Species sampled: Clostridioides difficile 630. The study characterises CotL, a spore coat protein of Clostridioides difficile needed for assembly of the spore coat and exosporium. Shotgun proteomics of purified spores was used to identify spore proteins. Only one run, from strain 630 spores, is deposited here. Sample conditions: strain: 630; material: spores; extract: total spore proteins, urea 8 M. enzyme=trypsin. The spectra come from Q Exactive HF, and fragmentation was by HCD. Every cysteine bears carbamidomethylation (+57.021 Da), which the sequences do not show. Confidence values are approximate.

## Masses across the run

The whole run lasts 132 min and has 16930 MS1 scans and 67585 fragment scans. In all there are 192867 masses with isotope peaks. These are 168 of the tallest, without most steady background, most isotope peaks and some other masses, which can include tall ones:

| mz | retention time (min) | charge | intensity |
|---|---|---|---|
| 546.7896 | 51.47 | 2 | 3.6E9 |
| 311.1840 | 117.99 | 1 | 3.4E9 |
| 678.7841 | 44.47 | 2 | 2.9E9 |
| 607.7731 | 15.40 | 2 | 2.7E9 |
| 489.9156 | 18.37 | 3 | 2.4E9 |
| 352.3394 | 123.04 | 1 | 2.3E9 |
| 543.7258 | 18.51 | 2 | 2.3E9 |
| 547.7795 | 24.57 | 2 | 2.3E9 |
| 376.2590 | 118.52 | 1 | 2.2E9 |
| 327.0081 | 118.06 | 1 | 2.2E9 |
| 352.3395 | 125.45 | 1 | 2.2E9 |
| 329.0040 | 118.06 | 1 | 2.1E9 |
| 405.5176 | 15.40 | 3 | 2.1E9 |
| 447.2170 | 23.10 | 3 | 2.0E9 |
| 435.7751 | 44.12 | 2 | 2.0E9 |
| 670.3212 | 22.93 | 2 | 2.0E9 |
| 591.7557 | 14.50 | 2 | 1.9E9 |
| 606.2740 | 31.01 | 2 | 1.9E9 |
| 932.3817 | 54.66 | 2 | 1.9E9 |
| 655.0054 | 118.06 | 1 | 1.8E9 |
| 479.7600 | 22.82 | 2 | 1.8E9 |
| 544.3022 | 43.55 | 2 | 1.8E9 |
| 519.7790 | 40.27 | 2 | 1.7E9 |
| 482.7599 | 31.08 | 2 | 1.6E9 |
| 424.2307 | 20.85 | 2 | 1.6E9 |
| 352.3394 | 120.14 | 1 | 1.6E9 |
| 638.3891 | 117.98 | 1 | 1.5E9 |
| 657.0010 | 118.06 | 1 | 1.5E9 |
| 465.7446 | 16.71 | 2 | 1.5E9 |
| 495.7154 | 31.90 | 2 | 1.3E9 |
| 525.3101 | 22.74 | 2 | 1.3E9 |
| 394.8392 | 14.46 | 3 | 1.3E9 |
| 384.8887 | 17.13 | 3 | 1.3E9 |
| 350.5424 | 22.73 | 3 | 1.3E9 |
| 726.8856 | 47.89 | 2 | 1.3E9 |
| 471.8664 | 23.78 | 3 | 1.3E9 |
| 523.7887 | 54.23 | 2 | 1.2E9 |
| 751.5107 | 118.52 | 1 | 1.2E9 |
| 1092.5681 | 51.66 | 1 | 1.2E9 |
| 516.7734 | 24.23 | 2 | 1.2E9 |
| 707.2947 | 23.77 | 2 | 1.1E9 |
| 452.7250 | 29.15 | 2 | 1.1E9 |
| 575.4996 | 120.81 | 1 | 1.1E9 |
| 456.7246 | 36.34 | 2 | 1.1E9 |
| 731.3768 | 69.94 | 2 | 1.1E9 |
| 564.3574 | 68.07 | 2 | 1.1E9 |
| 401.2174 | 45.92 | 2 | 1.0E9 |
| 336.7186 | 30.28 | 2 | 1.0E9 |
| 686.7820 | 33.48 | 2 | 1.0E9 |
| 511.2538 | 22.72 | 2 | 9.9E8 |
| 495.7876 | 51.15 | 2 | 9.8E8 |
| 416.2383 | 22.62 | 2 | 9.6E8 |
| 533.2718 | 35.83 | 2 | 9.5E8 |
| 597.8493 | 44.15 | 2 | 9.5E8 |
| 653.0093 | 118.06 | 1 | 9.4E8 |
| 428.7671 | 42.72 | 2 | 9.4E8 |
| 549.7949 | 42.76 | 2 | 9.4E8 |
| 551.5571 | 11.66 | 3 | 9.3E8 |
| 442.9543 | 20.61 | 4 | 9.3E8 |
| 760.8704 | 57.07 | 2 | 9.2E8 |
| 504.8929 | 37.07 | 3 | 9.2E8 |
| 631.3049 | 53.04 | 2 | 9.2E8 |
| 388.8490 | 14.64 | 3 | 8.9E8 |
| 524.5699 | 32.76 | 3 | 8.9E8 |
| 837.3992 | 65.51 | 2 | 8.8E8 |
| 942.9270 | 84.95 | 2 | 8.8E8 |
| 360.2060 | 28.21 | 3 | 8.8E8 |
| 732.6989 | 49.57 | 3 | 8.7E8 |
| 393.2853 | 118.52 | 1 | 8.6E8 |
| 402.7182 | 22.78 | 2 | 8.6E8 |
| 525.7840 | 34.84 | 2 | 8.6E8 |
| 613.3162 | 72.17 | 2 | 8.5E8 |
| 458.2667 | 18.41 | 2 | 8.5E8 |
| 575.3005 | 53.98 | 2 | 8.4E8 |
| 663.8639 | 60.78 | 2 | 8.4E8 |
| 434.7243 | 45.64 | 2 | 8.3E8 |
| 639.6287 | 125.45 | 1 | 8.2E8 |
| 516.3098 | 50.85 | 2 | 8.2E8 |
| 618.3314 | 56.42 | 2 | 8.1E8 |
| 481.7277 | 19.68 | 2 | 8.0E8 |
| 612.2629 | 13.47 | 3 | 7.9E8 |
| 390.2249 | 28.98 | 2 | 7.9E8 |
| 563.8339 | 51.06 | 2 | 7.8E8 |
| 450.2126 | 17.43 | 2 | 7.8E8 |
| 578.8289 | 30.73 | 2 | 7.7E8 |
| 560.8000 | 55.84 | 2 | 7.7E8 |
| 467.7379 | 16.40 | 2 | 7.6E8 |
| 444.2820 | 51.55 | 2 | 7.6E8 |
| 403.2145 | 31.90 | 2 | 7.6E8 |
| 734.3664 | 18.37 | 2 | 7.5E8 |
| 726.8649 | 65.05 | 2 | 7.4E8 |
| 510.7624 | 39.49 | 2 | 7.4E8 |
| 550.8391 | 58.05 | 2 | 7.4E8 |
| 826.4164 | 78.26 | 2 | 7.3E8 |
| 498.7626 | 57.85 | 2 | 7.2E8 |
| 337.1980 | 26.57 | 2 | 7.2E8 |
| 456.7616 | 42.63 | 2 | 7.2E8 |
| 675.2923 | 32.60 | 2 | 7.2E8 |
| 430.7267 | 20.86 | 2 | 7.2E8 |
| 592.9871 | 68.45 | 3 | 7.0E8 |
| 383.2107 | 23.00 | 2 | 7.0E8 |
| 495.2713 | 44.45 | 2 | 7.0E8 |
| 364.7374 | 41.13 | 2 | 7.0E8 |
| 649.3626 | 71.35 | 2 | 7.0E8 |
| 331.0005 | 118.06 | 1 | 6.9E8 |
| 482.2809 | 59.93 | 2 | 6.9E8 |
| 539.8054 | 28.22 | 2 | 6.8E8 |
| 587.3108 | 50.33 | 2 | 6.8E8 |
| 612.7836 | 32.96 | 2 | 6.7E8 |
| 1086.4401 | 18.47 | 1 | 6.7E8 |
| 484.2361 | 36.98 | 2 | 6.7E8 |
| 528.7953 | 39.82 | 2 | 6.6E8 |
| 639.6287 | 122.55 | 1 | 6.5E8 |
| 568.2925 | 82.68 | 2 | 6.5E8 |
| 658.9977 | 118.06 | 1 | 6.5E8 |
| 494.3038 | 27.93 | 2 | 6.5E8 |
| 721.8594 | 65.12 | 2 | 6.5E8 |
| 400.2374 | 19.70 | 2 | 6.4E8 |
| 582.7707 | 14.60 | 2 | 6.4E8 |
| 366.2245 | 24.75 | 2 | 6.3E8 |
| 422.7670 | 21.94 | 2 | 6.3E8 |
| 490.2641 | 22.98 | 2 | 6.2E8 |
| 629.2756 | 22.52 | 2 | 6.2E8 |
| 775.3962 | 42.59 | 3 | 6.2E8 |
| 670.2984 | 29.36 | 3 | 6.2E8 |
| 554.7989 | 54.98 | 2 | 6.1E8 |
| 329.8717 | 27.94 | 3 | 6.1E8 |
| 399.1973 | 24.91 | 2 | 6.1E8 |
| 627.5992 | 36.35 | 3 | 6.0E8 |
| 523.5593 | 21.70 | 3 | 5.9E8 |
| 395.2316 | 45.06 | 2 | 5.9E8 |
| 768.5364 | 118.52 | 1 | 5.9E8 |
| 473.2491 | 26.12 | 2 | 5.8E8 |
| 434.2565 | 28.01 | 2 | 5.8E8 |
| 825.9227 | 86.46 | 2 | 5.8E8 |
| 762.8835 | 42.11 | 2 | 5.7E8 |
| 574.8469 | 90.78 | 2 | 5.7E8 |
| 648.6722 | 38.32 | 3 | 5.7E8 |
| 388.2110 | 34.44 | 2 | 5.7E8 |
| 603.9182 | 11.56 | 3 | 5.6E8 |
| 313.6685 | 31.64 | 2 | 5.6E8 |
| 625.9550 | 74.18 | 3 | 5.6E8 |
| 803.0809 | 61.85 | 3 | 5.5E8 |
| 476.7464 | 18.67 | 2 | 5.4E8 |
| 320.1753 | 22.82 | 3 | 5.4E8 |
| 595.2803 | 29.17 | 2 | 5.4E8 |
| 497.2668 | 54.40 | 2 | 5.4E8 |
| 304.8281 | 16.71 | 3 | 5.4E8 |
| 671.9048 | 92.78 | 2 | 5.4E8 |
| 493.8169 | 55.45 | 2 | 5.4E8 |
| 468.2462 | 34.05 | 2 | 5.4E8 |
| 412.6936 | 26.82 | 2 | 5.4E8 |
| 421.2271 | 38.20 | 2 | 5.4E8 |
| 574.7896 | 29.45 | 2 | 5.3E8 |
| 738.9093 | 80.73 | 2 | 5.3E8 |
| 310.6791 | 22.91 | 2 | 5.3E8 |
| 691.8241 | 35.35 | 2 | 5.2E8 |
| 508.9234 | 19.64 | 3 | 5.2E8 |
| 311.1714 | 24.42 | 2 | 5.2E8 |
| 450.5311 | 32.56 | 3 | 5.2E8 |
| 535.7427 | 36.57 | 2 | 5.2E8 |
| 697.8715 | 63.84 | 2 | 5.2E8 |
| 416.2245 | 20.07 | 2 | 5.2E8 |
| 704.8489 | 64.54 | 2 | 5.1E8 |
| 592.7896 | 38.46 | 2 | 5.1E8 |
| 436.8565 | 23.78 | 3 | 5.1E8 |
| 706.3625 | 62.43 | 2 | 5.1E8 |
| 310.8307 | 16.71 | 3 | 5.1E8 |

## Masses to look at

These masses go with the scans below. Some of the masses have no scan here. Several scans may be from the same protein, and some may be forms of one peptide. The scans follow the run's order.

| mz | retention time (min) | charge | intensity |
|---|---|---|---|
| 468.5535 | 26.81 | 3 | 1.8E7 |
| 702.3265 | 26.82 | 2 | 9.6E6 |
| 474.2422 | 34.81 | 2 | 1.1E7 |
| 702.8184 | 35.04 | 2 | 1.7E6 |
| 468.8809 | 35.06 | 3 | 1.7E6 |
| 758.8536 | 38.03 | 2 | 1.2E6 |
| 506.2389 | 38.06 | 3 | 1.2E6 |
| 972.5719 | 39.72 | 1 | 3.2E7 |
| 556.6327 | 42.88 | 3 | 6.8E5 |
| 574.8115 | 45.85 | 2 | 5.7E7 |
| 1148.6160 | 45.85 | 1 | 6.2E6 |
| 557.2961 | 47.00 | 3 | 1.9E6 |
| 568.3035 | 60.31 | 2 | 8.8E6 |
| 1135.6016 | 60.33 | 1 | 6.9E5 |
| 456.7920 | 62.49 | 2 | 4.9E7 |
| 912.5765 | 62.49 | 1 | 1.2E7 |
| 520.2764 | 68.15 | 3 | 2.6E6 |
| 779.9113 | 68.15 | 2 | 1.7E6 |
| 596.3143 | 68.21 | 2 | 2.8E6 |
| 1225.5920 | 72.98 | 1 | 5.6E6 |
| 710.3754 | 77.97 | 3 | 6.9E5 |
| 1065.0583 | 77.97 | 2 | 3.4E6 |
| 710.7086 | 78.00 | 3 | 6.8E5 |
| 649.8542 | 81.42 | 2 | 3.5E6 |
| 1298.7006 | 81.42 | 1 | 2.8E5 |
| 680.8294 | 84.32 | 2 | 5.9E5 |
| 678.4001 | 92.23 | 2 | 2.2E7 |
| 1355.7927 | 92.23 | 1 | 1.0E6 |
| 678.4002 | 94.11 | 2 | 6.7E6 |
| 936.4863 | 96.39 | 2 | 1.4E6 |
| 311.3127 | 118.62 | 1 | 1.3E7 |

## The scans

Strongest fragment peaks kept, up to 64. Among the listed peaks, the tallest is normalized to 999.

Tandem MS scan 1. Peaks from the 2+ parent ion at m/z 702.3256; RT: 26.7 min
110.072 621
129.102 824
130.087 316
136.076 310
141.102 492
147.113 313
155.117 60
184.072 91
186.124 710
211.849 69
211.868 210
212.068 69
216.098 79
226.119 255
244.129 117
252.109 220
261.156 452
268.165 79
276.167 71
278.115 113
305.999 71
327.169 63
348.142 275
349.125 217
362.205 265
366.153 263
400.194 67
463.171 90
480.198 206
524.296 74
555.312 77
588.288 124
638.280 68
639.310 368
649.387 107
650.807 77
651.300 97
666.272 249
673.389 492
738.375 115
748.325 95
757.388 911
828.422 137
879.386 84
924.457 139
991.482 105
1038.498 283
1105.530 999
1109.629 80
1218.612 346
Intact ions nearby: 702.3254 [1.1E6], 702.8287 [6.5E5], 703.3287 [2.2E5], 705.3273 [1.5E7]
Assignments:
| m/z | ion |
|---|---|
| 147.113 | y1 |
| 261.156 | y2 |
| 362.205 | y3 |
| 639.310 | y5 |
| 738.375 | y6 |
| 924.457 | y7 |
| 1038.498 | y8 |
| 588.288 | y9 2+ |
| 366.153 | b3 |
| 480.198 | b4 |
| 666.272 | b5 |
| 879.386 | b7 |
| 129.102 | y1-H2O |
| 130.087 | y1-NH3 |
| 244.129 | y2-NH3 |
| 212.068 | b2-NH3 |
| 348.142 | b3-H2O |
| 349.125 | b3-NH3 |
| 463.171 | b4-NH3 |
| 748.325 | b6-NH3 |
| 638.280 | a5 |
| 216.098 | internal-TN |
| 252.109 | internal-NH |
| 278.115 | internal-NY |
| 110.072 | H immonium |
| 136.076 | Y immonium |
Peptide call: NNHNWVNYTNK (99%)

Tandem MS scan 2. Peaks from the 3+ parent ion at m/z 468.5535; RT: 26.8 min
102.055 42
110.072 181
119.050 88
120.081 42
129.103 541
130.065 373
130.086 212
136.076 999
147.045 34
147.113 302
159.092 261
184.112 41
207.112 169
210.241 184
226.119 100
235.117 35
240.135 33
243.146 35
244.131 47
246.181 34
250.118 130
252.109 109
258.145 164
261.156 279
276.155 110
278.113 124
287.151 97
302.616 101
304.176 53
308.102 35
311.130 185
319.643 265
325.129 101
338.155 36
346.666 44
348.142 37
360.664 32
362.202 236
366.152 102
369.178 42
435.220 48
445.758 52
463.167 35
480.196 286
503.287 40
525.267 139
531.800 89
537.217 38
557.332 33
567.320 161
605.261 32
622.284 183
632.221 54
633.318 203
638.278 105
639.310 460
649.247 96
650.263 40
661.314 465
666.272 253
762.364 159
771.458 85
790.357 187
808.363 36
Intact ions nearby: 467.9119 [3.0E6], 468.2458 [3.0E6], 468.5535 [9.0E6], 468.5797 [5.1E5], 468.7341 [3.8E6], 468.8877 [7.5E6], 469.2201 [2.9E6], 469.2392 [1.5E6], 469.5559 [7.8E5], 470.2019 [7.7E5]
Same neutral mass as scan 1, at another charge and at about the same time. The peaks in common include that scan's b3, b4, b5, y1, y2, y3 and y5.
Assignments:
| m/z | ion |
|---|---|
| 147.113 | y1 |
| 261.156 | y2 |
| 362.202 | y3 |
| 525.267 | y4 |
| 639.310 | y5 |
| 366.152 | b3 |
| 480.196 | b4 |
| 666.272 | b5 |
| 129.103 | y1-H2O |
| 130.086 | y1-NH3 |
| 243.146 | y2-H2O |
| 244.131 | y2-NH3 |
| 622.284 | y5-NH3 |
| 348.142 | b3-H2O |
| 463.167 | b4-NH3 |
| 649.247 | b5-NH3 |
| 325.129 | b5-NH3 2+ |
| 338.155 | a3 |
| 638.278 | a5 |
| 250.118 | internal-NY-CO |
| 252.109 | internal-NH |
| 278.113 | internal-NY |
| 110.072 | H immonium |
| 136.076 | Y immonium |
| 159.092 | W immonium |
Peptide call: NNHNWVNYTNK (99%)

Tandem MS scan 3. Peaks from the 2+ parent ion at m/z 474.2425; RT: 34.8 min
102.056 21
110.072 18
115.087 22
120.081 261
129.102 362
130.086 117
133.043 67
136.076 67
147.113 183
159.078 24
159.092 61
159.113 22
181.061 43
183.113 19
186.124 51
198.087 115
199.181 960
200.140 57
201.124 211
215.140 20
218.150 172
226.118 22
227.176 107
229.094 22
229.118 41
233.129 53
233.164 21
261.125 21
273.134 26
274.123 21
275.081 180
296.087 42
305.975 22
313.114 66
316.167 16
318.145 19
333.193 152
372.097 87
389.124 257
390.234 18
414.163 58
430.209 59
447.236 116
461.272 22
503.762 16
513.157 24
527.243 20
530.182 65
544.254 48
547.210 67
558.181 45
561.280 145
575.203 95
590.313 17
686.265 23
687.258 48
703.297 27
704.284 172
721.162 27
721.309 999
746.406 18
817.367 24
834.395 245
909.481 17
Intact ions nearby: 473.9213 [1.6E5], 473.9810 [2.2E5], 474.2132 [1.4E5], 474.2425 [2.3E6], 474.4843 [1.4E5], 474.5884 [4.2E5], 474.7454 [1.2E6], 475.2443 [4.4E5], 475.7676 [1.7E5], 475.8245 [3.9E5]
Assignments:
| m/z | ion |
|---|---|
| 147.113 | y1 |
| 333.193 | y2 |
| 447.236 | y3 |
| 561.280 | y4 |
| 721.309 | y5 |
| 834.395 | y6 |
| 227.176 | b2 |
| 129.102 | y1-H2O |
| 130.086 | y1-NH3 |
| 316.167 | y2-NH3 |
| 430.209 | y3-NH3 |
| 544.254 | y4-NH3 |
| 704.284 | y5-NH3 |
| 817.367 | y6-NH3 |
| 199.181 | a2 |
| 229.094 | internal-NN |
| 274.123 | internal-IC |
| 275.081 | internal-CN |
| 389.124 | internal-CNN |
| 575.203 | internal-CNNW |
| 133.043 | C(cam) immonium |
| 159.092 | W immonium |
Peptide call: LICNNWK (99%)

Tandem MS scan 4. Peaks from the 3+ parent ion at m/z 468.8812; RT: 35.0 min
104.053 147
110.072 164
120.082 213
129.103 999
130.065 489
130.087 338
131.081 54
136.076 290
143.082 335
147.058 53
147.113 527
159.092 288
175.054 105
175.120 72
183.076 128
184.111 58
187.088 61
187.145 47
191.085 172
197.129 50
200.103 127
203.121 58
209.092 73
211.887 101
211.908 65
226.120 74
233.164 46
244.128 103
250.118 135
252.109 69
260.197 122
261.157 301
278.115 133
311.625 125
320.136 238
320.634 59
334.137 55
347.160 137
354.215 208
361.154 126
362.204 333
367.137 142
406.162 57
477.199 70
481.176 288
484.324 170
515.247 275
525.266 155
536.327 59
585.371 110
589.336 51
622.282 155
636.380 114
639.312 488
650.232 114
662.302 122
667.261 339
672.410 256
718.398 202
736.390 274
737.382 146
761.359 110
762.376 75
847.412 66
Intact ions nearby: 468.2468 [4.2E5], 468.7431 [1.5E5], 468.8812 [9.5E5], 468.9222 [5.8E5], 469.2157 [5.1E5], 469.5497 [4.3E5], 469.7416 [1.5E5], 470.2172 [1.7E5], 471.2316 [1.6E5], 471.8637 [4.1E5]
Against scan 2, this peptide measures about 0.98 Da heavier. The peaks in common include that scan's y1, y2, y3, y4 and y5. Shifted by that mass: that scan's b3 to 367.137, b4 to 481.176, b5 to 667.261.
Assignments:
| m/z | ion |
|---|---|
| 147.113 | y1 |
| 261.157 | y2 |
| 131.081 | y2 2+ |
| 362.204 | y3 |
| 525.266 | y4 |
| 639.312 | y5 |
| 367.137 | b3 |
| 481.176 | b4 |
| 667.261 | b5 |
| 334.137 | b5 2+ |
| 129.103 | y1-H2O |
| 130.087 | y1-NH3 |
| 244.128 | y2-NH3 |
| 622.282 | y5-NH3 |
| 650.232 | b5-NH3 |
| 110.072 | H immonium |
| 136.076 | Y immonium |
| 159.092 | W immonium |
Peptide call: N(deam)NHNWVNYTNK (50%) / NN(deam)HNWVNYTNK (45%)

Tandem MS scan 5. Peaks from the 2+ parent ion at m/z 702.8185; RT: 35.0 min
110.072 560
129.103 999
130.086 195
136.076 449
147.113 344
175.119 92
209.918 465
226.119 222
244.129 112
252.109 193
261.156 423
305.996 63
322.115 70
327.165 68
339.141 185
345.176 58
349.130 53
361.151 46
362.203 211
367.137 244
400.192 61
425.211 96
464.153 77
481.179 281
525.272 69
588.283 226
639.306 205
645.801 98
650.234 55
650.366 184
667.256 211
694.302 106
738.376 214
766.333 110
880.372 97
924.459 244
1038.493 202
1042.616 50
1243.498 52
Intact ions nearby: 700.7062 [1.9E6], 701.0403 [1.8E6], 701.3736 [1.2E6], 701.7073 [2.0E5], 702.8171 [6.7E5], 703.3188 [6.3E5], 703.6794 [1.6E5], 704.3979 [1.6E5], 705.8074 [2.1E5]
Compared with scan 2, the neutral mass is about 0.98 Da heavier. Shared peaks include scan 2's y1, y2, y3, y4 and y5. Moved by the same mass: that scan's b3 to 367.137, b4 to 481.179, b5 to 667.256.
Assignments:
| m/z | ion |
|---|---|
| 147.113 | y1 |
| 261.156 | y2 |
| 362.203 | y3 |
| 525.272 | y4 |
| 639.306 | y5 |
| 738.376 | y6 |
| 924.459 | y7 |
| 1038.493 | y8 |
| 588.283 | y9 2+ |
| 645.801 | y10 2+ |
| 367.137 | b3 |
| 481.179 | b4 |
| 667.256 | b5 |
| 766.333 | b6 |
| 880.372 | b7 |
| 129.103 | y1-H2O |
| 130.086 | y1-NH3 |
| 244.129 | y2-NH3 |
| 345.176 | y3-NH3 |
| 349.130 | b3-H2O |
| 464.153 | b4-NH3 |
| 650.234 | b5-NH3 |
| 339.141 | a3 |
| 694.302 | p-NH3 2+ |
| 252.109 | internal-HN |
| 110.072 | H immonium |
| 136.076 | Y immonium |
Peptide call: NN(deam)HNWVNYTNK (65%) / N(deam)NHNWVNYTNK (30%)

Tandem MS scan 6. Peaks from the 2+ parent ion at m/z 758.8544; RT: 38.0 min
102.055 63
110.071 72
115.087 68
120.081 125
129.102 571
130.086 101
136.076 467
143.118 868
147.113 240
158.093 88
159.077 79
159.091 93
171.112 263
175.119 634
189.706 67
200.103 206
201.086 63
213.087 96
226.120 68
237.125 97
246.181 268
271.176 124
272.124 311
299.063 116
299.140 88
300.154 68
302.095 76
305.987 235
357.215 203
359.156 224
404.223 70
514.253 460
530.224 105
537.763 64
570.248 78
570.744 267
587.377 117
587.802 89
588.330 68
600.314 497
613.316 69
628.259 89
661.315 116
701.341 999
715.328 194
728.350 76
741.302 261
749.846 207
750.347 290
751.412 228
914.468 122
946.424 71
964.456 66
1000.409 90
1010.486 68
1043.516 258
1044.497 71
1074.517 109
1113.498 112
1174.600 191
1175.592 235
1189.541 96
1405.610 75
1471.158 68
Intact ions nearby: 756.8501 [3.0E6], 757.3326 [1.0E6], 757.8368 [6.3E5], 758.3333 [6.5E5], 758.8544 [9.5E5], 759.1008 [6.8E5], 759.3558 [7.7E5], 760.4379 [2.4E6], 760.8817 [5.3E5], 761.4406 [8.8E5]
Assignments:
| m/z | ion |
|---|---|
| 175.119 | y1 |
| 404.223 | y3 |
| 751.412 | y6 |
| 914.468 | y7 |
| 1043.516 | y8 |
| 600.314 | y9 2+ |
| 701.341 | y11 2+ |
| 1000.409 | b8 |
| 1113.498 | b9 |
| 158.093 | y1-NH3 |
| 749.846 | p-H2O 2+ |
| 750.347 | p-NH3 2+ |
| 102.055 | E immonium |
| 136.076 | Y immonium |
Peptide call: DSDREYYALTQR (98%)

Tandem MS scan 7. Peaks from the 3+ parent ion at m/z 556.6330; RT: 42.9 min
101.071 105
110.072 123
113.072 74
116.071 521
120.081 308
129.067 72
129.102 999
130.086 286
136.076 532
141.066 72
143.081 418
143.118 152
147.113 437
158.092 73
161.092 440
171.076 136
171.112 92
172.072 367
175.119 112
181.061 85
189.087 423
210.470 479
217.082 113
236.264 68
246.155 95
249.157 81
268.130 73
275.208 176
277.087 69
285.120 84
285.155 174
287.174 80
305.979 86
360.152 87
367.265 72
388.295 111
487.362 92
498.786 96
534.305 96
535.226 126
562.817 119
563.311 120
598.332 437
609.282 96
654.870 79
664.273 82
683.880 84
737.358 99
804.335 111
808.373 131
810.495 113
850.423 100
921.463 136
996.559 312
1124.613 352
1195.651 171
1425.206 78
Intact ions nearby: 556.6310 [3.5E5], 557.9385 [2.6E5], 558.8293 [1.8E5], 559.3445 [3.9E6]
Assignments:
| m/z | ion |
|---|---|
| 147.113 | y1 |
| 275.208 | y2 |
| 388.295 | y3 |
| 487.362 | y4 |
| 810.495 | y6 |
| 996.559 | y8 |
| 498.786 | y8 2+ |
| 534.305 | y9 2+ |
| 1124.613 | y10 |
| 562.817 | y10 2+ |
| 1195.651 | y11 |
| 598.332 | y11 2+ |
| 654.870 | y12 2+ |
| 189.087 | b2 |
| 360.152 | b4 |
| 129.102 | y1-H2O |
| 130.086 | y1-NH3 |
| 171.076 | b2-H2O |
| 285.120 | b3-H2O |
| 161.092 | a2 |
| 285.155 | internal-NGL |
| 110.072 | H immonium |
Peptide call: STNGLAGAGEWHVLKK (99%)

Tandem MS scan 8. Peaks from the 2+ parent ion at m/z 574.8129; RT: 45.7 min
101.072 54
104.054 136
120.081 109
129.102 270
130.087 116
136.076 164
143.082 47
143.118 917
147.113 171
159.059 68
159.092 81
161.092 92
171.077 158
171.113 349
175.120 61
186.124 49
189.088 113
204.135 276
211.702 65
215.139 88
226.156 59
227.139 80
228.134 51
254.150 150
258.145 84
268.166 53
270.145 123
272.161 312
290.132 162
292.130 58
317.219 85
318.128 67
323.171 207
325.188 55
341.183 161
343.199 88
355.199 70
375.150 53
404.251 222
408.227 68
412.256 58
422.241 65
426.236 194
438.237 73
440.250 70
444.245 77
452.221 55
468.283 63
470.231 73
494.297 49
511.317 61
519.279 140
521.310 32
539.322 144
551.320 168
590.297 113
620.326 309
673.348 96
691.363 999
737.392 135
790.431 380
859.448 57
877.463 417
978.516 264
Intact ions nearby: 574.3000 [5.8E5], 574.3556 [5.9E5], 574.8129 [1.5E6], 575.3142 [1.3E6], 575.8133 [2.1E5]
Assignments:
| m/z | ion |
|---|---|
| 147.113 | y1 |
| 204.135 | y2 |
| 317.219 | y3 |
| 404.251 | y4 |
| 519.279 | y5 |
| 620.326 | y6 |
| 691.363 | y7 |
| 790.431 | y8 |
| 877.463 | y9 |
| 978.516 | y10 |
| 171.113 | b2 |
| 272.161 | b3 |
| 129.102 | y1-H2O |
| 130.087 | y1-NH3 |
| 186.124 | y2-H2O |
| 673.348 | y7-H2O |
| 859.448 | y9-H2O |
| 254.150 | b3-H2O |
| 341.183 | b4-H2O |
| 440.250 | b5-H2O |
| 143.118 | a2 |
| 161.092 | internal-TS-CO |
| 171.077 | internal-TS-H2O |
| 189.088 | internal-TS |
| 215.139 | internal-LT |
| 258.145 | internal-SVA |
| 375.150 | internal-ATDS |
Peptide call: GLTSVATDSLGK (99%)

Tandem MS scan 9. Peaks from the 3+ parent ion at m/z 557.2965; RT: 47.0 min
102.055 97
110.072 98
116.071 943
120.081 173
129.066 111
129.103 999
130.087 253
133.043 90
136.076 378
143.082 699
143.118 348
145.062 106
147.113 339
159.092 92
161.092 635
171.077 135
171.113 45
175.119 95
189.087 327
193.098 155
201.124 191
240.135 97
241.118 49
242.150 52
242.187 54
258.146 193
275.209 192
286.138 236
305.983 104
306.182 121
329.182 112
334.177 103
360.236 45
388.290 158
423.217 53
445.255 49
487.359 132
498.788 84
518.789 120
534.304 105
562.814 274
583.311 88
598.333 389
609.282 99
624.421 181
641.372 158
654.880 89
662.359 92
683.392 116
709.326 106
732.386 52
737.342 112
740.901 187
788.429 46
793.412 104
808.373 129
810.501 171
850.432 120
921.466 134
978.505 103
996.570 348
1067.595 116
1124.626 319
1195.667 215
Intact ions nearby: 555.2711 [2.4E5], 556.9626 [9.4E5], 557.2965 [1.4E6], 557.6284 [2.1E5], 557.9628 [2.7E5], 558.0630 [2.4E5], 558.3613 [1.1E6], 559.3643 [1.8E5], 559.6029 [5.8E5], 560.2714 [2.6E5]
Assignments:
| m/z | ion |
|---|---|
| 147.113 | y1 |
| 275.209 | y2 |
| 388.290 | y3 |
| 487.359 | y4 |
| 624.421 | y5 |
| 810.501 | y6 |
| 996.570 | y8 |
| 498.788 | y8 2+ |
| 1067.595 | y9 |
| 534.304 | y9 2+ |
| 1124.626 | y10 |
| 562.814 | y10 2+ |
| 1195.667 | y11 |
| 598.333 | y11 2+ |
| 654.880 | y12 2+ |
| 683.392 | y13 2+ |
| 740.901 | y14 2+ |
| 189.087 | b2 |
| 129.103 | y1-H2O |
| 130.087 | y1-NH3 |
| 732.386 | y14-NH3 2+ |
| 171.077 | b2-H2O |
| 161.092 | a2 |
| 129.066 | internal-AG |
| 143.118 | internal-GL-CO |
| 171.113 | internal-GL |
| 242.150 | internal-GLA |
| 242.187 | internal-LK |
| 286.138 | internal-N(deam)GL |
| 423.217 | internal-WHV |
| 102.055 | E immonium |
| 110.072 | H immonium |
| 159.092 | W immonium |
Peptide call: STN(deam)GLAGAGEWHVLKK isolated at M+1 (90%)

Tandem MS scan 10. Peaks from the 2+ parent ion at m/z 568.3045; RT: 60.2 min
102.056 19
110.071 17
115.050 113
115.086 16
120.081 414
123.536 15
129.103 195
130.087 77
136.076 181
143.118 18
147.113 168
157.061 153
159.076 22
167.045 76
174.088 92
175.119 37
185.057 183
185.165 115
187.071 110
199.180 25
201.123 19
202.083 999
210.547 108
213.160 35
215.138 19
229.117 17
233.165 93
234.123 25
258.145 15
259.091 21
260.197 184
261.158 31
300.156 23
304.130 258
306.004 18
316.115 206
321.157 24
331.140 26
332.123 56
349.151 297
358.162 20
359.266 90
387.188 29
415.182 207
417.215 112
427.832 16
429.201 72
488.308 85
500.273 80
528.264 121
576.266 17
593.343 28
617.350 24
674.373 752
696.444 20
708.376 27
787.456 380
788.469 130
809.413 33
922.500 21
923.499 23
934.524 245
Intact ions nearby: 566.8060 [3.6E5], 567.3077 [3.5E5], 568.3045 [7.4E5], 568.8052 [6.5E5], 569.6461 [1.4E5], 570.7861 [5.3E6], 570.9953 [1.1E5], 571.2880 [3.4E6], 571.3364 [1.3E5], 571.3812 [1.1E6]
Assignments:
| m/z | ion |
|---|---|
| 147.113 | y1 |
| 260.197 | y2 |
| 359.266 | y3 |
| 488.308 | y4 |
| 617.350 | y5 |
| 674.373 | y6 |
| 787.456 | y7 |
| 934.524 | y8 |
| 202.083 | b2 |
| 349.151 | b3 |
| 129.103 | y1-H2O |
| 130.087 | y1-NH3 |
| 185.057 | b2-NH3 |
| 331.140 | b3-H2O |
| 332.123 | b3-NH3 |
| 174.088 | a2 |
| 321.157 | a3 |
| 159.076 | internal-GE-CO |
| 185.165 | internal-VI-CO |
| 187.071 | internal-GE |
| 201.123 | internal-EV-CO |
| 213.160 | internal-VI |
| 229.117 | internal-EV |
| 233.165 | internal-FL-CO |
| 259.091 | internal-EE |
| 261.158 | internal-FL |
| 300.156 | internal-LGE |
| 316.115 | internal-GEE |
| 358.162 | internal-EEV |
| 415.182 | internal-GEEV |
| 429.201 | internal-LGEE |
| 102.056 | E immonium |
| 120.081 | F immonium |
Peptide call: SNFLGEEVIK (99%)

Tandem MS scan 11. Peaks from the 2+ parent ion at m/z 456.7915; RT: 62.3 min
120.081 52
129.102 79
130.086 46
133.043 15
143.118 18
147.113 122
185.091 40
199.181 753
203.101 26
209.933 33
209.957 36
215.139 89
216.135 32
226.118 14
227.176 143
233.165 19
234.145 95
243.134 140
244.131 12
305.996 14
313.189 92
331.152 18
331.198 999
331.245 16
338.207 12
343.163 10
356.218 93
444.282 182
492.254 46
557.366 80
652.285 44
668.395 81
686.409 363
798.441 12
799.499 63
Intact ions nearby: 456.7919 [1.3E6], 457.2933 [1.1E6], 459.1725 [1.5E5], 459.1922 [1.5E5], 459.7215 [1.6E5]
Assignments:
| m/z | ion |
|---|---|
| 147.113 | y1 |
| 234.145 | y2 |
| 331.198 | y3 |
| 444.282 | y4 |
| 557.366 | y5 |
| 686.409 | y6 |
| 799.499 | y7 |
| 227.176 | b2 |
| 356.218 | b3 |
| 129.102 | y1-H2O |
| 130.086 | y1-NH3 |
| 216.135 | y2-H2O |
| 313.189 | y3-H2O |
| 668.395 | y6-H2O |
| 338.207 | b3-H2O |
| 199.181 | a2 |
| 185.091 | internal-PS |
| 215.139 | internal-IE-CO |
| 243.134 | internal-IE |
Peptide call: LIEILPSK (99%)

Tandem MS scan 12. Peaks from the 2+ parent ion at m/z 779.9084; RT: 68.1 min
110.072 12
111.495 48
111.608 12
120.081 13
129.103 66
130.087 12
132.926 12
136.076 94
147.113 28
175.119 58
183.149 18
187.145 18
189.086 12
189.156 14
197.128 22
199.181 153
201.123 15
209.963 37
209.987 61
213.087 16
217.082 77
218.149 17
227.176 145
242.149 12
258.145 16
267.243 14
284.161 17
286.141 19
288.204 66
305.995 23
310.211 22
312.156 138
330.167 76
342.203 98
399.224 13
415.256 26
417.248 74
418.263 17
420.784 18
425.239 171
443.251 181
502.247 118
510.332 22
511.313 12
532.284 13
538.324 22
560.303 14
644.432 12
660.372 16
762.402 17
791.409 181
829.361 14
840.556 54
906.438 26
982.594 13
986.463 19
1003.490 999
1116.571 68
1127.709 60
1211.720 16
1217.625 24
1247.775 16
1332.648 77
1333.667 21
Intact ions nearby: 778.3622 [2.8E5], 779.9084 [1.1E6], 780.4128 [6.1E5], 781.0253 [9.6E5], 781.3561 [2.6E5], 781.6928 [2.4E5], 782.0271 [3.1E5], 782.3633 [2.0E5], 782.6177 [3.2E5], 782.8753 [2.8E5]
Assignments:
| m/z | ion |
|---|---|
| 175.119 | y1 |
| 288.204 | y2 |
| 417.248 | y3 |
| 660.372 | y5 |
| 791.409 | y6 |
| 906.438 | y7 |
| 1003.490 | y8 |
| 502.247 | y8 2+ |
| 1116.571 | y9 |
| 1217.625 | y10 |
| 1332.648 | y11 |
| 227.176 | b2 |
| 342.203 | b3 |
| 443.251 | b4 |
| 986.463 | y8-NH3 |
| 425.239 | b4-H2O |
| 538.324 | b5-H2O |
| 199.181 | a2 |
| 415.256 | a4 |
| 189.086 | internal-DT-CO |
| 213.087 | internal-PD |
| 217.082 | internal-DT |
| 312.156 | internal-LDT-H2O |
| 330.167 | internal-LDT |
Peptide call: LLDTIPDMKDELR (99%)

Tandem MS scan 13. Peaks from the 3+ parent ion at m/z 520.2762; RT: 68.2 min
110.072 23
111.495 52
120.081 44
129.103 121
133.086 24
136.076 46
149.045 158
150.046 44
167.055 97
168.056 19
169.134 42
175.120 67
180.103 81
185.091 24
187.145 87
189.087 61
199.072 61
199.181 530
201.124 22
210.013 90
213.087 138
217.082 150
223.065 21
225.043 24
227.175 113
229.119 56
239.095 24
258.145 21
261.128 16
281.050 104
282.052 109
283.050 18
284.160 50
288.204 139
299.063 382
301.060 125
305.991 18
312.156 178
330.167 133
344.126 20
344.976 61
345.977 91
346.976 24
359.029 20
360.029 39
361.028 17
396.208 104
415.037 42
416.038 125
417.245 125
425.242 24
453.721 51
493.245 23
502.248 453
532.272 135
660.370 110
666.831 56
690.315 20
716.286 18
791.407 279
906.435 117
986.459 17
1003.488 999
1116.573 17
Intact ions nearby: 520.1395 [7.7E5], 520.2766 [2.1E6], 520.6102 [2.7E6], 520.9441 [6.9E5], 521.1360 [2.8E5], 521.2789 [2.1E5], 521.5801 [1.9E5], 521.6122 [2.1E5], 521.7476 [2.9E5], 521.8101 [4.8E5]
Same neutral mass as scan 12, in a different charge state and at about the same time. Recurring here: scan 12's y2, y3, y5, y6, y7, y8, y8 2+ and y9.
Assignments:
| m/z | ion |
|---|---|
| 175.120 | y1 |
| 288.204 | y2 |
| 417.245 | y3 |
| 532.272 | y4 |
| 660.370 | y5 |
| 791.407 | y6 |
| 396.208 | y6 2+ |
| 906.435 | y7 |
| 453.721 | y7 2+ |
| 1003.488 | y8 |
| 502.248 | y8 2+ |
| 1116.573 | y9 |
| 666.831 | y11 2+ |
| 227.175 | b2 |
| 986.459 | y8-NH3 |
| 493.245 | y8-H2O 2+ |
| 425.242 | b4-H2O |
| 199.181 | a2 |
| 185.091 | internal-PD-CO |
| 189.087 | internal-DT-CO |
| 199.072 | internal-DT-H2O |
| 201.124 | internal-LD-CO |
| 213.087 | internal-PD |
| 217.082 | internal-DT |
| 229.119 | internal-LD |
| 312.156 | internal-LDT-H2O |
| 330.167 | internal-LDT |
| 344.126 | internal-PDM |
Peptide call: LLDTIPDMKDELR (99%)

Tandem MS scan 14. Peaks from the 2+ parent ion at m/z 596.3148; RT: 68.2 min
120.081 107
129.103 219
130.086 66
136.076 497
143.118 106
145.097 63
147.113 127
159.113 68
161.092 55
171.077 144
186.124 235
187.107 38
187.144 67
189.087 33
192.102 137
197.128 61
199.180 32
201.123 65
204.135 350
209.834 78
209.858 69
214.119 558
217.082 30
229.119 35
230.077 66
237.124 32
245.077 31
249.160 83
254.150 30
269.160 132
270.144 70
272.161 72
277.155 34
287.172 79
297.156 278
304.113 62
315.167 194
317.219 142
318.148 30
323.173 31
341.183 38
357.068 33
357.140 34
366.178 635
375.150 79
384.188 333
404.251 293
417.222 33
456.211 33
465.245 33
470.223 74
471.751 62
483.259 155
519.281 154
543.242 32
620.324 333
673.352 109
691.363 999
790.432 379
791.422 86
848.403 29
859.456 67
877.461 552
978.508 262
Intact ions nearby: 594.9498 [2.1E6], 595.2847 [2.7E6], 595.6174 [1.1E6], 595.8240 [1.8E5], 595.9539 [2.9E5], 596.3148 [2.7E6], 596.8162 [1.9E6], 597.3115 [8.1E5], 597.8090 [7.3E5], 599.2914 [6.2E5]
Relative to scan 8, this peptide measures about 43.00 Da heavier. Recurring here: scan 8's y3, y4, y5, y6, y7, y8, y9 and y10. Moved by the same mass: that scan's b2 to 214.119, b3 to 315.167.
Assignments:
| m/z | ion |
|---|---|
| 147.113 | y1 |
| 204.135 | y2 |
| 317.219 | y3 |
| 404.251 | y4 |
| 519.281 | y5 |
| 620.324 | y6 |
| 691.363 | y7 |
| 790.432 | y8 |
| 877.461 | y9 |
| 978.508 | y10 |
| 214.119 | b2 |
| 315.167 | b3 |
| 673.352 | b7 |
| 129.103 | y1-H2O |
| 130.086 | y1-NH3 |
| 187.107 | y2-NH3 |
| 859.456 | y9-H2O |
| 297.156 | b3-H2O |
| 384.188 | b4-H2O |
| 483.259 | b5-H2O |
| 186.124 | a2 |
| 287.172 | a3 |
| 161.092 | internal-TS-CO |
| 171.077 | internal-TS-H2O |
| 189.087 | internal-TS |
| 201.123 | internal-SL |
| 217.082 | internal-TD |
| 254.150 | internal-VAT-H2O |
| 272.161 | internal-VAT |
| 304.113 | internal-TDS |
| 375.150 | internal-ATDS |
Peptide call: (carb)-GLTSVATDSLGK (90%)

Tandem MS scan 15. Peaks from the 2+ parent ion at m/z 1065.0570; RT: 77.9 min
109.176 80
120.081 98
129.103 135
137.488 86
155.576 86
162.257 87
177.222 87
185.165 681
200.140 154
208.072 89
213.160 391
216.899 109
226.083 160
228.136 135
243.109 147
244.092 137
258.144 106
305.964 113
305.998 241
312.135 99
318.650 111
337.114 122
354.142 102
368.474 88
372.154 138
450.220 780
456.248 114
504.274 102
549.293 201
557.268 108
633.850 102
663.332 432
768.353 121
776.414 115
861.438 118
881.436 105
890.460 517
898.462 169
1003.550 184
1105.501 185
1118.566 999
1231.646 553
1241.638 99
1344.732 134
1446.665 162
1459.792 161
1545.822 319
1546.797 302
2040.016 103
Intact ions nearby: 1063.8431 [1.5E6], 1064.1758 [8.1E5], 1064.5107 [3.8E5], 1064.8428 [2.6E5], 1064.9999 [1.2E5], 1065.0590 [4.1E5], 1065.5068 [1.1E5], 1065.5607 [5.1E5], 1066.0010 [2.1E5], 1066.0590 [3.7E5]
Assignments:
| m/z | ion |
|---|---|
| 450.220 | y4 |
| 549.293 | y5 |
| 663.332 | y6 |
| 776.414 | y7 |
| 890.460 | y8 |
| 1003.550 | y9 |
| 1118.566 | y10 |
| 1231.646 | y11 |
| 1344.732 | y12 |
| 1545.822 | y14 |
| 213.160 | b2 |
| 456.248 | b4 |
| 898.462 | b8 |
| 129.103 | y1-H2O |
| 258.144 | y2-H2O |
| 768.353 | b7-NH3 |
| 881.436 | b8-NH3 |
| 185.165 | a2 |
| 200.140 | internal-NL-CO |
| 226.083 | internal-EN-H2O |
| 228.136 | internal-NL |
| 243.109 | internal-NQ |
| 244.092 | internal-EN |
| 354.142 | internal-ENQ-H2O |
| 372.154 | internal-ENQ |
Peptide call: VIENQSNLIDLNLNVSSEK (99%)

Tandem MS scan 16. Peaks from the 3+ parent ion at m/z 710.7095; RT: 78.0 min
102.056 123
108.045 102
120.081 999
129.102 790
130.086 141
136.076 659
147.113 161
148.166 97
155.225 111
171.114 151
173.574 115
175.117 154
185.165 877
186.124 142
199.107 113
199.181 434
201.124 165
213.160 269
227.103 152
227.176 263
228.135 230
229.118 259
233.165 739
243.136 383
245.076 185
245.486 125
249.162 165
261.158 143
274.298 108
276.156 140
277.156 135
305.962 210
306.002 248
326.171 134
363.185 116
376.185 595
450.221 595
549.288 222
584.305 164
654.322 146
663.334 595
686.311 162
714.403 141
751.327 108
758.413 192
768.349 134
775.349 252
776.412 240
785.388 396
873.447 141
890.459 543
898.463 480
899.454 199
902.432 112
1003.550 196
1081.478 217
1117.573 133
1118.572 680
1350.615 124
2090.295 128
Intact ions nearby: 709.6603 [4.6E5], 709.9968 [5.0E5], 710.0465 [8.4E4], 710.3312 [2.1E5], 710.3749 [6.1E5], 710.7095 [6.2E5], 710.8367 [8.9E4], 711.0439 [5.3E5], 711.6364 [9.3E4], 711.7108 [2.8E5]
Assignments:
| m/z | ion |
|---|---|
| 147.113 | y1 |
| 276.156 | y2 |
| 363.185 | y3 |
| 450.221 | y4 |
| 549.288 | y5 |
| 663.334 | y6 |
| 776.412 | y7 |
| 890.459 | y8 |
| 1003.550 | y9 |
| 1118.572 | y10 |
| 213.160 | b2 |
| 584.305 | b5 |
| 785.388 | b7 |
| 898.463 | b8 |
| 129.102 | y1-H2O |
| 130.086 | y1-NH3 |
| 758.413 | y7-H2O |
| 768.349 | b7-NH3 |
| 185.165 | a2 |
| 102.056 | E immonium |
Peptide call: VIENQSNLIDLNLNVSSEK isolated at M+1 (99%)

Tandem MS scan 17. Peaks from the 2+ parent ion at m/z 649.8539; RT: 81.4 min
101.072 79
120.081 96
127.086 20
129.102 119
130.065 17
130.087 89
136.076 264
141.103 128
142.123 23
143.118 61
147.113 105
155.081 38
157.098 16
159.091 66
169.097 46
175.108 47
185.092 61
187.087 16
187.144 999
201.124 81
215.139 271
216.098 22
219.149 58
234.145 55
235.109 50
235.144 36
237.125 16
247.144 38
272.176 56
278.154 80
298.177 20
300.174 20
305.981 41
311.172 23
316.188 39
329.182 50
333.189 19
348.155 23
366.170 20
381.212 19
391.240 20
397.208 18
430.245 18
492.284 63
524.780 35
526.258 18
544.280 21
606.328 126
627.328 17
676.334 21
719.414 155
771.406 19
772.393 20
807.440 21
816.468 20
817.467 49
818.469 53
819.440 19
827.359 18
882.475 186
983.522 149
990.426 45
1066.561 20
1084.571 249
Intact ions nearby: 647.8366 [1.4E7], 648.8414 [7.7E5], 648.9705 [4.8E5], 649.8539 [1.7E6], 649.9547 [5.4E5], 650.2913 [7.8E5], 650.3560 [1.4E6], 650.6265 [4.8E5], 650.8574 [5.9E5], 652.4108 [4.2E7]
Assignments:
| m/z | ion |
|---|---|
| 147.113 | y1 |
| 278.154 | y2 |
| 391.240 | y3 |
| 492.284 | y4 |
| 606.328 | y5 |
| 719.414 | y6 |
| 882.475 | y7 |
| 983.522 | y8 |
| 1084.571 | y9 |
| 215.139 | b2 |
| 316.188 | b3 |
| 129.102 | y1-H2O |
| 130.087 | y1-NH3 |
| 1066.561 | y9-H2O |
| 298.177 | b3-H2O |
| 187.144 | a2 |
| 216.098 | internal-NT |
| 311.172 | internal-LNT-H2O |
| 329.182 | internal-LNT |
| 136.076 | Y immonium |
Peptide call: TLTTYLNTLMK (99%)

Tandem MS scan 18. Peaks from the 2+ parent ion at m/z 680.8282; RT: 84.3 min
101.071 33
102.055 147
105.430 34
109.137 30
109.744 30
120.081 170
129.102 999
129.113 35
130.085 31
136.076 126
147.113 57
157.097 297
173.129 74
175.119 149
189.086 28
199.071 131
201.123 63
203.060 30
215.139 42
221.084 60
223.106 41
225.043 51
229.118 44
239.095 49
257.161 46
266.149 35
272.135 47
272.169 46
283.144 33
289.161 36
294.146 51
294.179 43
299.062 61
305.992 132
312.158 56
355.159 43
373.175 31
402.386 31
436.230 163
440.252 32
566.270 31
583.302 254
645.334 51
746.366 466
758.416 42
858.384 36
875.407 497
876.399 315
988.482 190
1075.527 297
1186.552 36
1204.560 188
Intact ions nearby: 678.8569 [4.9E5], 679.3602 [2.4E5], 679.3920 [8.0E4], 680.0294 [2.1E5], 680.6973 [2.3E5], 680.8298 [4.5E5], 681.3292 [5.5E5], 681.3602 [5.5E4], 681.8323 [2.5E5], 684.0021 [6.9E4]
Assignments:
| m/z | ion |
|---|---|
| 175.119 | y1 |
| 289.161 | y2 |
| 436.230 | y3 |
| 583.302 | y4 |
| 746.366 | y5 |
| 875.407 | y6 |
| 988.482 | y7 |
| 1075.527 | y8 |
| 1204.560 | y9 |
| 157.097 | b2 |
| 373.175 | b4 |
| 1186.552 | b10 |
| 272.135 | y2-NH3 |
| 566.270 | y4-NH3 |
| 858.384 | y6-NH3 |
| 355.159 | b4-H2O |
| 129.102 | a2 |
| 173.129 | internal-SL-CO |
| 201.123 | internal-SL |
| 229.118 | internal-VE |
| 102.055 | E immonium |
| 120.081 | F immonium |
| 129.113 | R immonium |
| 136.076 | Y immonium |
Peptide call: GVESLEYFFNR (99%)

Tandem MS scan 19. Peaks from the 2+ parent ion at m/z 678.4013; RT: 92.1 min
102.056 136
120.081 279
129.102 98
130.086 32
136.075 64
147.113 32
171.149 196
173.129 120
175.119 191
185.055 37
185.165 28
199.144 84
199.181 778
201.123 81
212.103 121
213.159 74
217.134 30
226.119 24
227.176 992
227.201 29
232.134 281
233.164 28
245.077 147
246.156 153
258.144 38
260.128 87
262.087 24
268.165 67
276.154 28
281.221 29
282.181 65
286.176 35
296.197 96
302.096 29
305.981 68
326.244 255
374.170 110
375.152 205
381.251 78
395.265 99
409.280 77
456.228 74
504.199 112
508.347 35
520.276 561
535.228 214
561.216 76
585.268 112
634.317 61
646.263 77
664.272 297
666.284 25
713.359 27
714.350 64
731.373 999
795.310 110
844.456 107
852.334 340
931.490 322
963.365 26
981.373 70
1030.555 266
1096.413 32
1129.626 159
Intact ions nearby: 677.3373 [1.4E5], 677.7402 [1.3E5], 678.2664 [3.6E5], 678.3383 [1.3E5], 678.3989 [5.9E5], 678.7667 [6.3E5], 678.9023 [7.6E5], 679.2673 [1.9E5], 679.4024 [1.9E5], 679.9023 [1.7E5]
Assignments:
| m/z | ion |
|---|---|
| 147.113 | y1 |
| 276.154 | y2 |
| 520.276 | y4 |
| 634.317 | y5 |
| 731.373 | y6 |
| 844.456 | y7 |
| 931.490 | y8 |
| 1030.555 | y9 |
| 1129.626 | y10 |
| 227.176 | b2 |
| 326.244 | b3 |
| 129.102 | y1-H2O |
| 130.086 | y1-NH3 |
| 258.144 | y2-H2O |
| 713.359 | y6-H2O |
| 714.350 | y6-NH3 |
| 199.181 | a2 |
| 171.149 | internal-VV-CO |
| 173.129 | internal-SI-CO |
| 185.165 | internal-LV-CO |
| 199.144 | internal-VV |
| 201.123 | internal-SI |
| 212.103 | internal-PN |
| 213.159 | internal-LV |
| 268.165 | internal-VVS-H2O |
| 286.176 | internal-VVS |
| 374.170 | internal-PFE |
| 585.268 | internal-PNPFE |
| 102.056 | E immonium |
| 120.081 | F immonium |
Peptide call: ILVVSIPNPFEK (99%)

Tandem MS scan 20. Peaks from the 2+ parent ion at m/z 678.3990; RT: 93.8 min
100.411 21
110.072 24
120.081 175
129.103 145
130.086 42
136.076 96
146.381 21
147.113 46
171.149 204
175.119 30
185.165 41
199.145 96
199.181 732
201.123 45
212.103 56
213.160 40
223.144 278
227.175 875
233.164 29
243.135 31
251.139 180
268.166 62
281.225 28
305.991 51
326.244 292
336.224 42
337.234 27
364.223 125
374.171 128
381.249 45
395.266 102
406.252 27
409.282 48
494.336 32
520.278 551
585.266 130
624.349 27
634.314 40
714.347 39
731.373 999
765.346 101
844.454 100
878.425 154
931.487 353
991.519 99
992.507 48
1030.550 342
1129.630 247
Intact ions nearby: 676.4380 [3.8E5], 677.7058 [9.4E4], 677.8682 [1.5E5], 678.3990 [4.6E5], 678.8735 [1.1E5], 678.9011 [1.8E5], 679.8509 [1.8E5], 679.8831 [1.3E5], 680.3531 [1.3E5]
The same precursor as scan 19, but 2 min later. Shared peaks include that scan's y1, y4, y5, y6, y7, y8, y9 and y10.
Assignments:
| m/z | ion |
|---|---|
| 147.113 | y1 |
| 520.278 | y4 |
| 634.314 | y5 |
| 731.373 | y6 |
| 844.454 | y7 |
| 931.487 | y8 |
| 1030.550 | y9 |
| 1129.630 | y10 |
| 227.175 | b2 |
| 326.244 | b3 |
| 129.103 | y1-H2O |
| 130.086 | y1-NH3 |
| 714.347 | y6-NH3 |
| 494.336 | b5-H2O |
| 199.181 | a2 |
| 171.149 | internal-VV-CO |
| 185.165 | internal-LV-CO |
| 199.145 | internal-VV |
| 201.123 | internal-SI |
| 212.103 | internal-PN |
| 213.160 | internal-LV |
| 374.171 | internal-PFE |
| 585.266 | internal-PNPFE |
| 120.081 | F immonium |
Peptide call: ILVVSIPNPFEK (99%)

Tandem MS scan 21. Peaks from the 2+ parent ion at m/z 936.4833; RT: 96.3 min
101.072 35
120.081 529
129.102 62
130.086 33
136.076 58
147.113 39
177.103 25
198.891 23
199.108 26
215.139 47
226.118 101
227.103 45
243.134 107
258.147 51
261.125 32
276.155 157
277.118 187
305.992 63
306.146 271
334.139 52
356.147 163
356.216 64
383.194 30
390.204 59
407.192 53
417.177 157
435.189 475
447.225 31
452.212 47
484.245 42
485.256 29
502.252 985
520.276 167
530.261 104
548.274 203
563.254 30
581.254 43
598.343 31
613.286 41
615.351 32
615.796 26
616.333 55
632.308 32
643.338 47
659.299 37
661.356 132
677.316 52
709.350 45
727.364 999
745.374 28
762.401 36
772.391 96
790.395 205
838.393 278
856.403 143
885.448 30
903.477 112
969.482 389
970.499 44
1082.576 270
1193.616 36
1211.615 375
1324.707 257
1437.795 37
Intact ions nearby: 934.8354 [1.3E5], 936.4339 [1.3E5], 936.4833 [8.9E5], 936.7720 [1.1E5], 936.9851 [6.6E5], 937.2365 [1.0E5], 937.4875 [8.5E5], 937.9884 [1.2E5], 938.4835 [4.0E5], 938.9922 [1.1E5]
Assignments:
| m/z | ion |
|---|---|
| 147.113 | y1 |
| 276.155 | y2 |
| 502.252 | y4 |
| 727.364 | y6 |
| 856.403 | y7 |
| 969.482 | y8 |
| 485.256 | y8 2+ |
| 1082.576 | y9 |
| 1211.615 | y10 |
| 1324.707 | y11 |
| 1437.795 | y12 |
| 306.146 | b3 |
| 435.189 | b4 |
| 548.274 | b5 |
| 661.356 | b6 |
| 790.395 | b7 |
| 903.477 | b8 |
| 129.102 | y1-H2O |
| 130.086 | y1-NH3 |
| 258.147 | y2-H2O |
| 484.245 | y4-H2O |
| 613.286 | y5-NH3 |
| 709.350 | y6-H2O |
| 838.393 | y7-H2O |
| 1193.616 | y10-H2O |
| 417.177 | b4-H2O |
| 530.261 | b5-H2O |
| 643.338 | b6-H2O |
| 772.391 | b7-H2O |
| 407.192 | a4 |
| 520.276 | a5 |
| 762.401 | a7 |
| 199.108 | internal-EP-CO |
| 215.139 | internal-EI-CO |
| 226.118 | internal-PQ |
| 227.103 | internal-EP |
| 243.134 | internal-EI |
| 277.118 | internal-FE |
| 334.139 | internal-GFE |
| 356.147 | internal-PEE |
| 390.204 | internal-FEI |
| 447.225 | internal-GFEI |
| 452.212 | internal-EPQP |
| 581.254 | internal-PQPEE |
| 101.072 | Q immonium |
| 120.081 | F immonium |
Peptide call: TGFEILEIIEPQPEEK (99%)

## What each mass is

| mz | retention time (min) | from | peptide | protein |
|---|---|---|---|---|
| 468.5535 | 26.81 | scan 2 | NNHNWVNYTNK | Transcriptional regulator, HTH-type (Q18C15) |
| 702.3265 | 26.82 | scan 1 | NNHNWVNYTNK | Transcriptional regulator, HTH-type (Q18C15) |
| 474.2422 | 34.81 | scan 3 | LICNNWK | DUF4364 family protein (Q17ZZ7) |
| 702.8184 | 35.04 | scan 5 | NN(deam)HNWVNYTNK (site uncertain) | Transcriptional regulator, HTH-type (Q18C15) |
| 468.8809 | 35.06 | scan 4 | N(deam)NHNWVNYTNK (site uncertain) | Transcriptional regulator, HTH-type (Q18C15) |
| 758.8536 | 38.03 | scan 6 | DSDREYYALTQR | DUF4364 family protein (Q17ZZ7) |
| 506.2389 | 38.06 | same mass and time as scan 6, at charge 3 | DSDREYYALTQR | DUF4364 family protein (Q17ZZ7) |
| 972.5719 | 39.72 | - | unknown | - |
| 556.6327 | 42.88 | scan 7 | STNGLAGAGEWHVLKK | Methyltransferase, type 11 family (Q187K3) |
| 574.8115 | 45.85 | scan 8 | GLTSVATDSLGK | Transcriptional regulator, HTH-type (Q18C15) |
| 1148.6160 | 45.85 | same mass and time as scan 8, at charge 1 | GLTSVATDSLGK | Transcriptional regulator, HTH-type (Q18C15) |
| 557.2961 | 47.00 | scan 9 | STN(deam)GLAGAGEWHVLKK isolated at M+1 | Methyltransferase, type 11 family (Q187K3) |
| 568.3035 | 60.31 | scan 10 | SNFLGEEVIK | Methyltransferase, type 11 family (Q187K3) |
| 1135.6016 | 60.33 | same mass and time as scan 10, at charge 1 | SNFLGEEVIK | Methyltransferase, type 11 family (Q187K3) |
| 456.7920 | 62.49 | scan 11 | LIEILPSK | Transcriptional regulator, HTH-type (Q18C15) |
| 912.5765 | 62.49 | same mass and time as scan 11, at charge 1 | LIEILPSK | Transcriptional regulator, HTH-type (Q18C15) |
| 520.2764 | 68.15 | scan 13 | LLDTIPDMKDELR | Methyltransferase, type 11 family (Q187K3) |
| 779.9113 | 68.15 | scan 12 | LLDTIPDMKDELR | Methyltransferase, type 11 family (Q187K3) |
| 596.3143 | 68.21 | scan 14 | (carb)-GLTSVATDSLGK | Transcriptional regulator, HTH-type (Q18C15) |
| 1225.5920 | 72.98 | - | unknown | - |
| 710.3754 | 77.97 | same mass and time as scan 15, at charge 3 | VIENQSNLIDLNLNVSSEK | DUF4364 family protein (Q17ZZ7) |
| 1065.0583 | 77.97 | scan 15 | VIENQSNLIDLNLNVSSEK | DUF4364 family protein (Q17ZZ7) |
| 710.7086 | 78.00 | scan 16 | VIENQSNLIDLNLNVSSEK isolated at M+1 | DUF4364 family protein (Q17ZZ7) |
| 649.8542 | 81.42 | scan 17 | TLTTYLNTLMK | Methyltransferase, type 11 family (Q187K3) |
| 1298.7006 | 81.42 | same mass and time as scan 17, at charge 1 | TLTTYLNTLMK | Methyltransferase, type 11 family (Q187K3) |
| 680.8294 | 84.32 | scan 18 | GVESLEYFFNR | DUF4364 family protein (Q17ZZ7) |
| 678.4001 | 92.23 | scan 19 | ILVVSIPNPFEK | Transcriptional regulator, HTH-type (Q18C15) |
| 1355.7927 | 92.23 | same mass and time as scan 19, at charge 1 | ILVVSIPNPFEK | Transcriptional regulator, HTH-type (Q18C15) |
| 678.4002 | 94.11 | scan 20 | ILVVSIPNPFEK | Transcriptional regulator, HTH-type (Q18C15) |
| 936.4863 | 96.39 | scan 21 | TGFEILEIIEPQPEEK | Methyltransferase, type 11 family (Q187K3) |
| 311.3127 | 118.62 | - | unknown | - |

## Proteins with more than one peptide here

- Scans 1, 2, 4, 5, 8, 11, 14, 19 and 20: 4 peptides of Transcriptional regulator, HTH-type (CD630_14940, Q18C15). These scans cover residues 40-51, 108-115, 162-172 and 176-187 of its 194 residues.
- Scans 3, 6, 15, 16 and 18: 4 peptides of DUF4364 family protein (CD630_32500, Q17ZZ7). These scans cover residues 65-87, 131-149 and 153-159 of its 178 residues.
- Scans 7, 9, 10, 12, 13, 17 and 21: 5 peptides of Methyltransferase, type 11 family (CD630_18920, Q187K3). These scans cover residues 21-36, 180-189 and 193-232 of its 244 residues.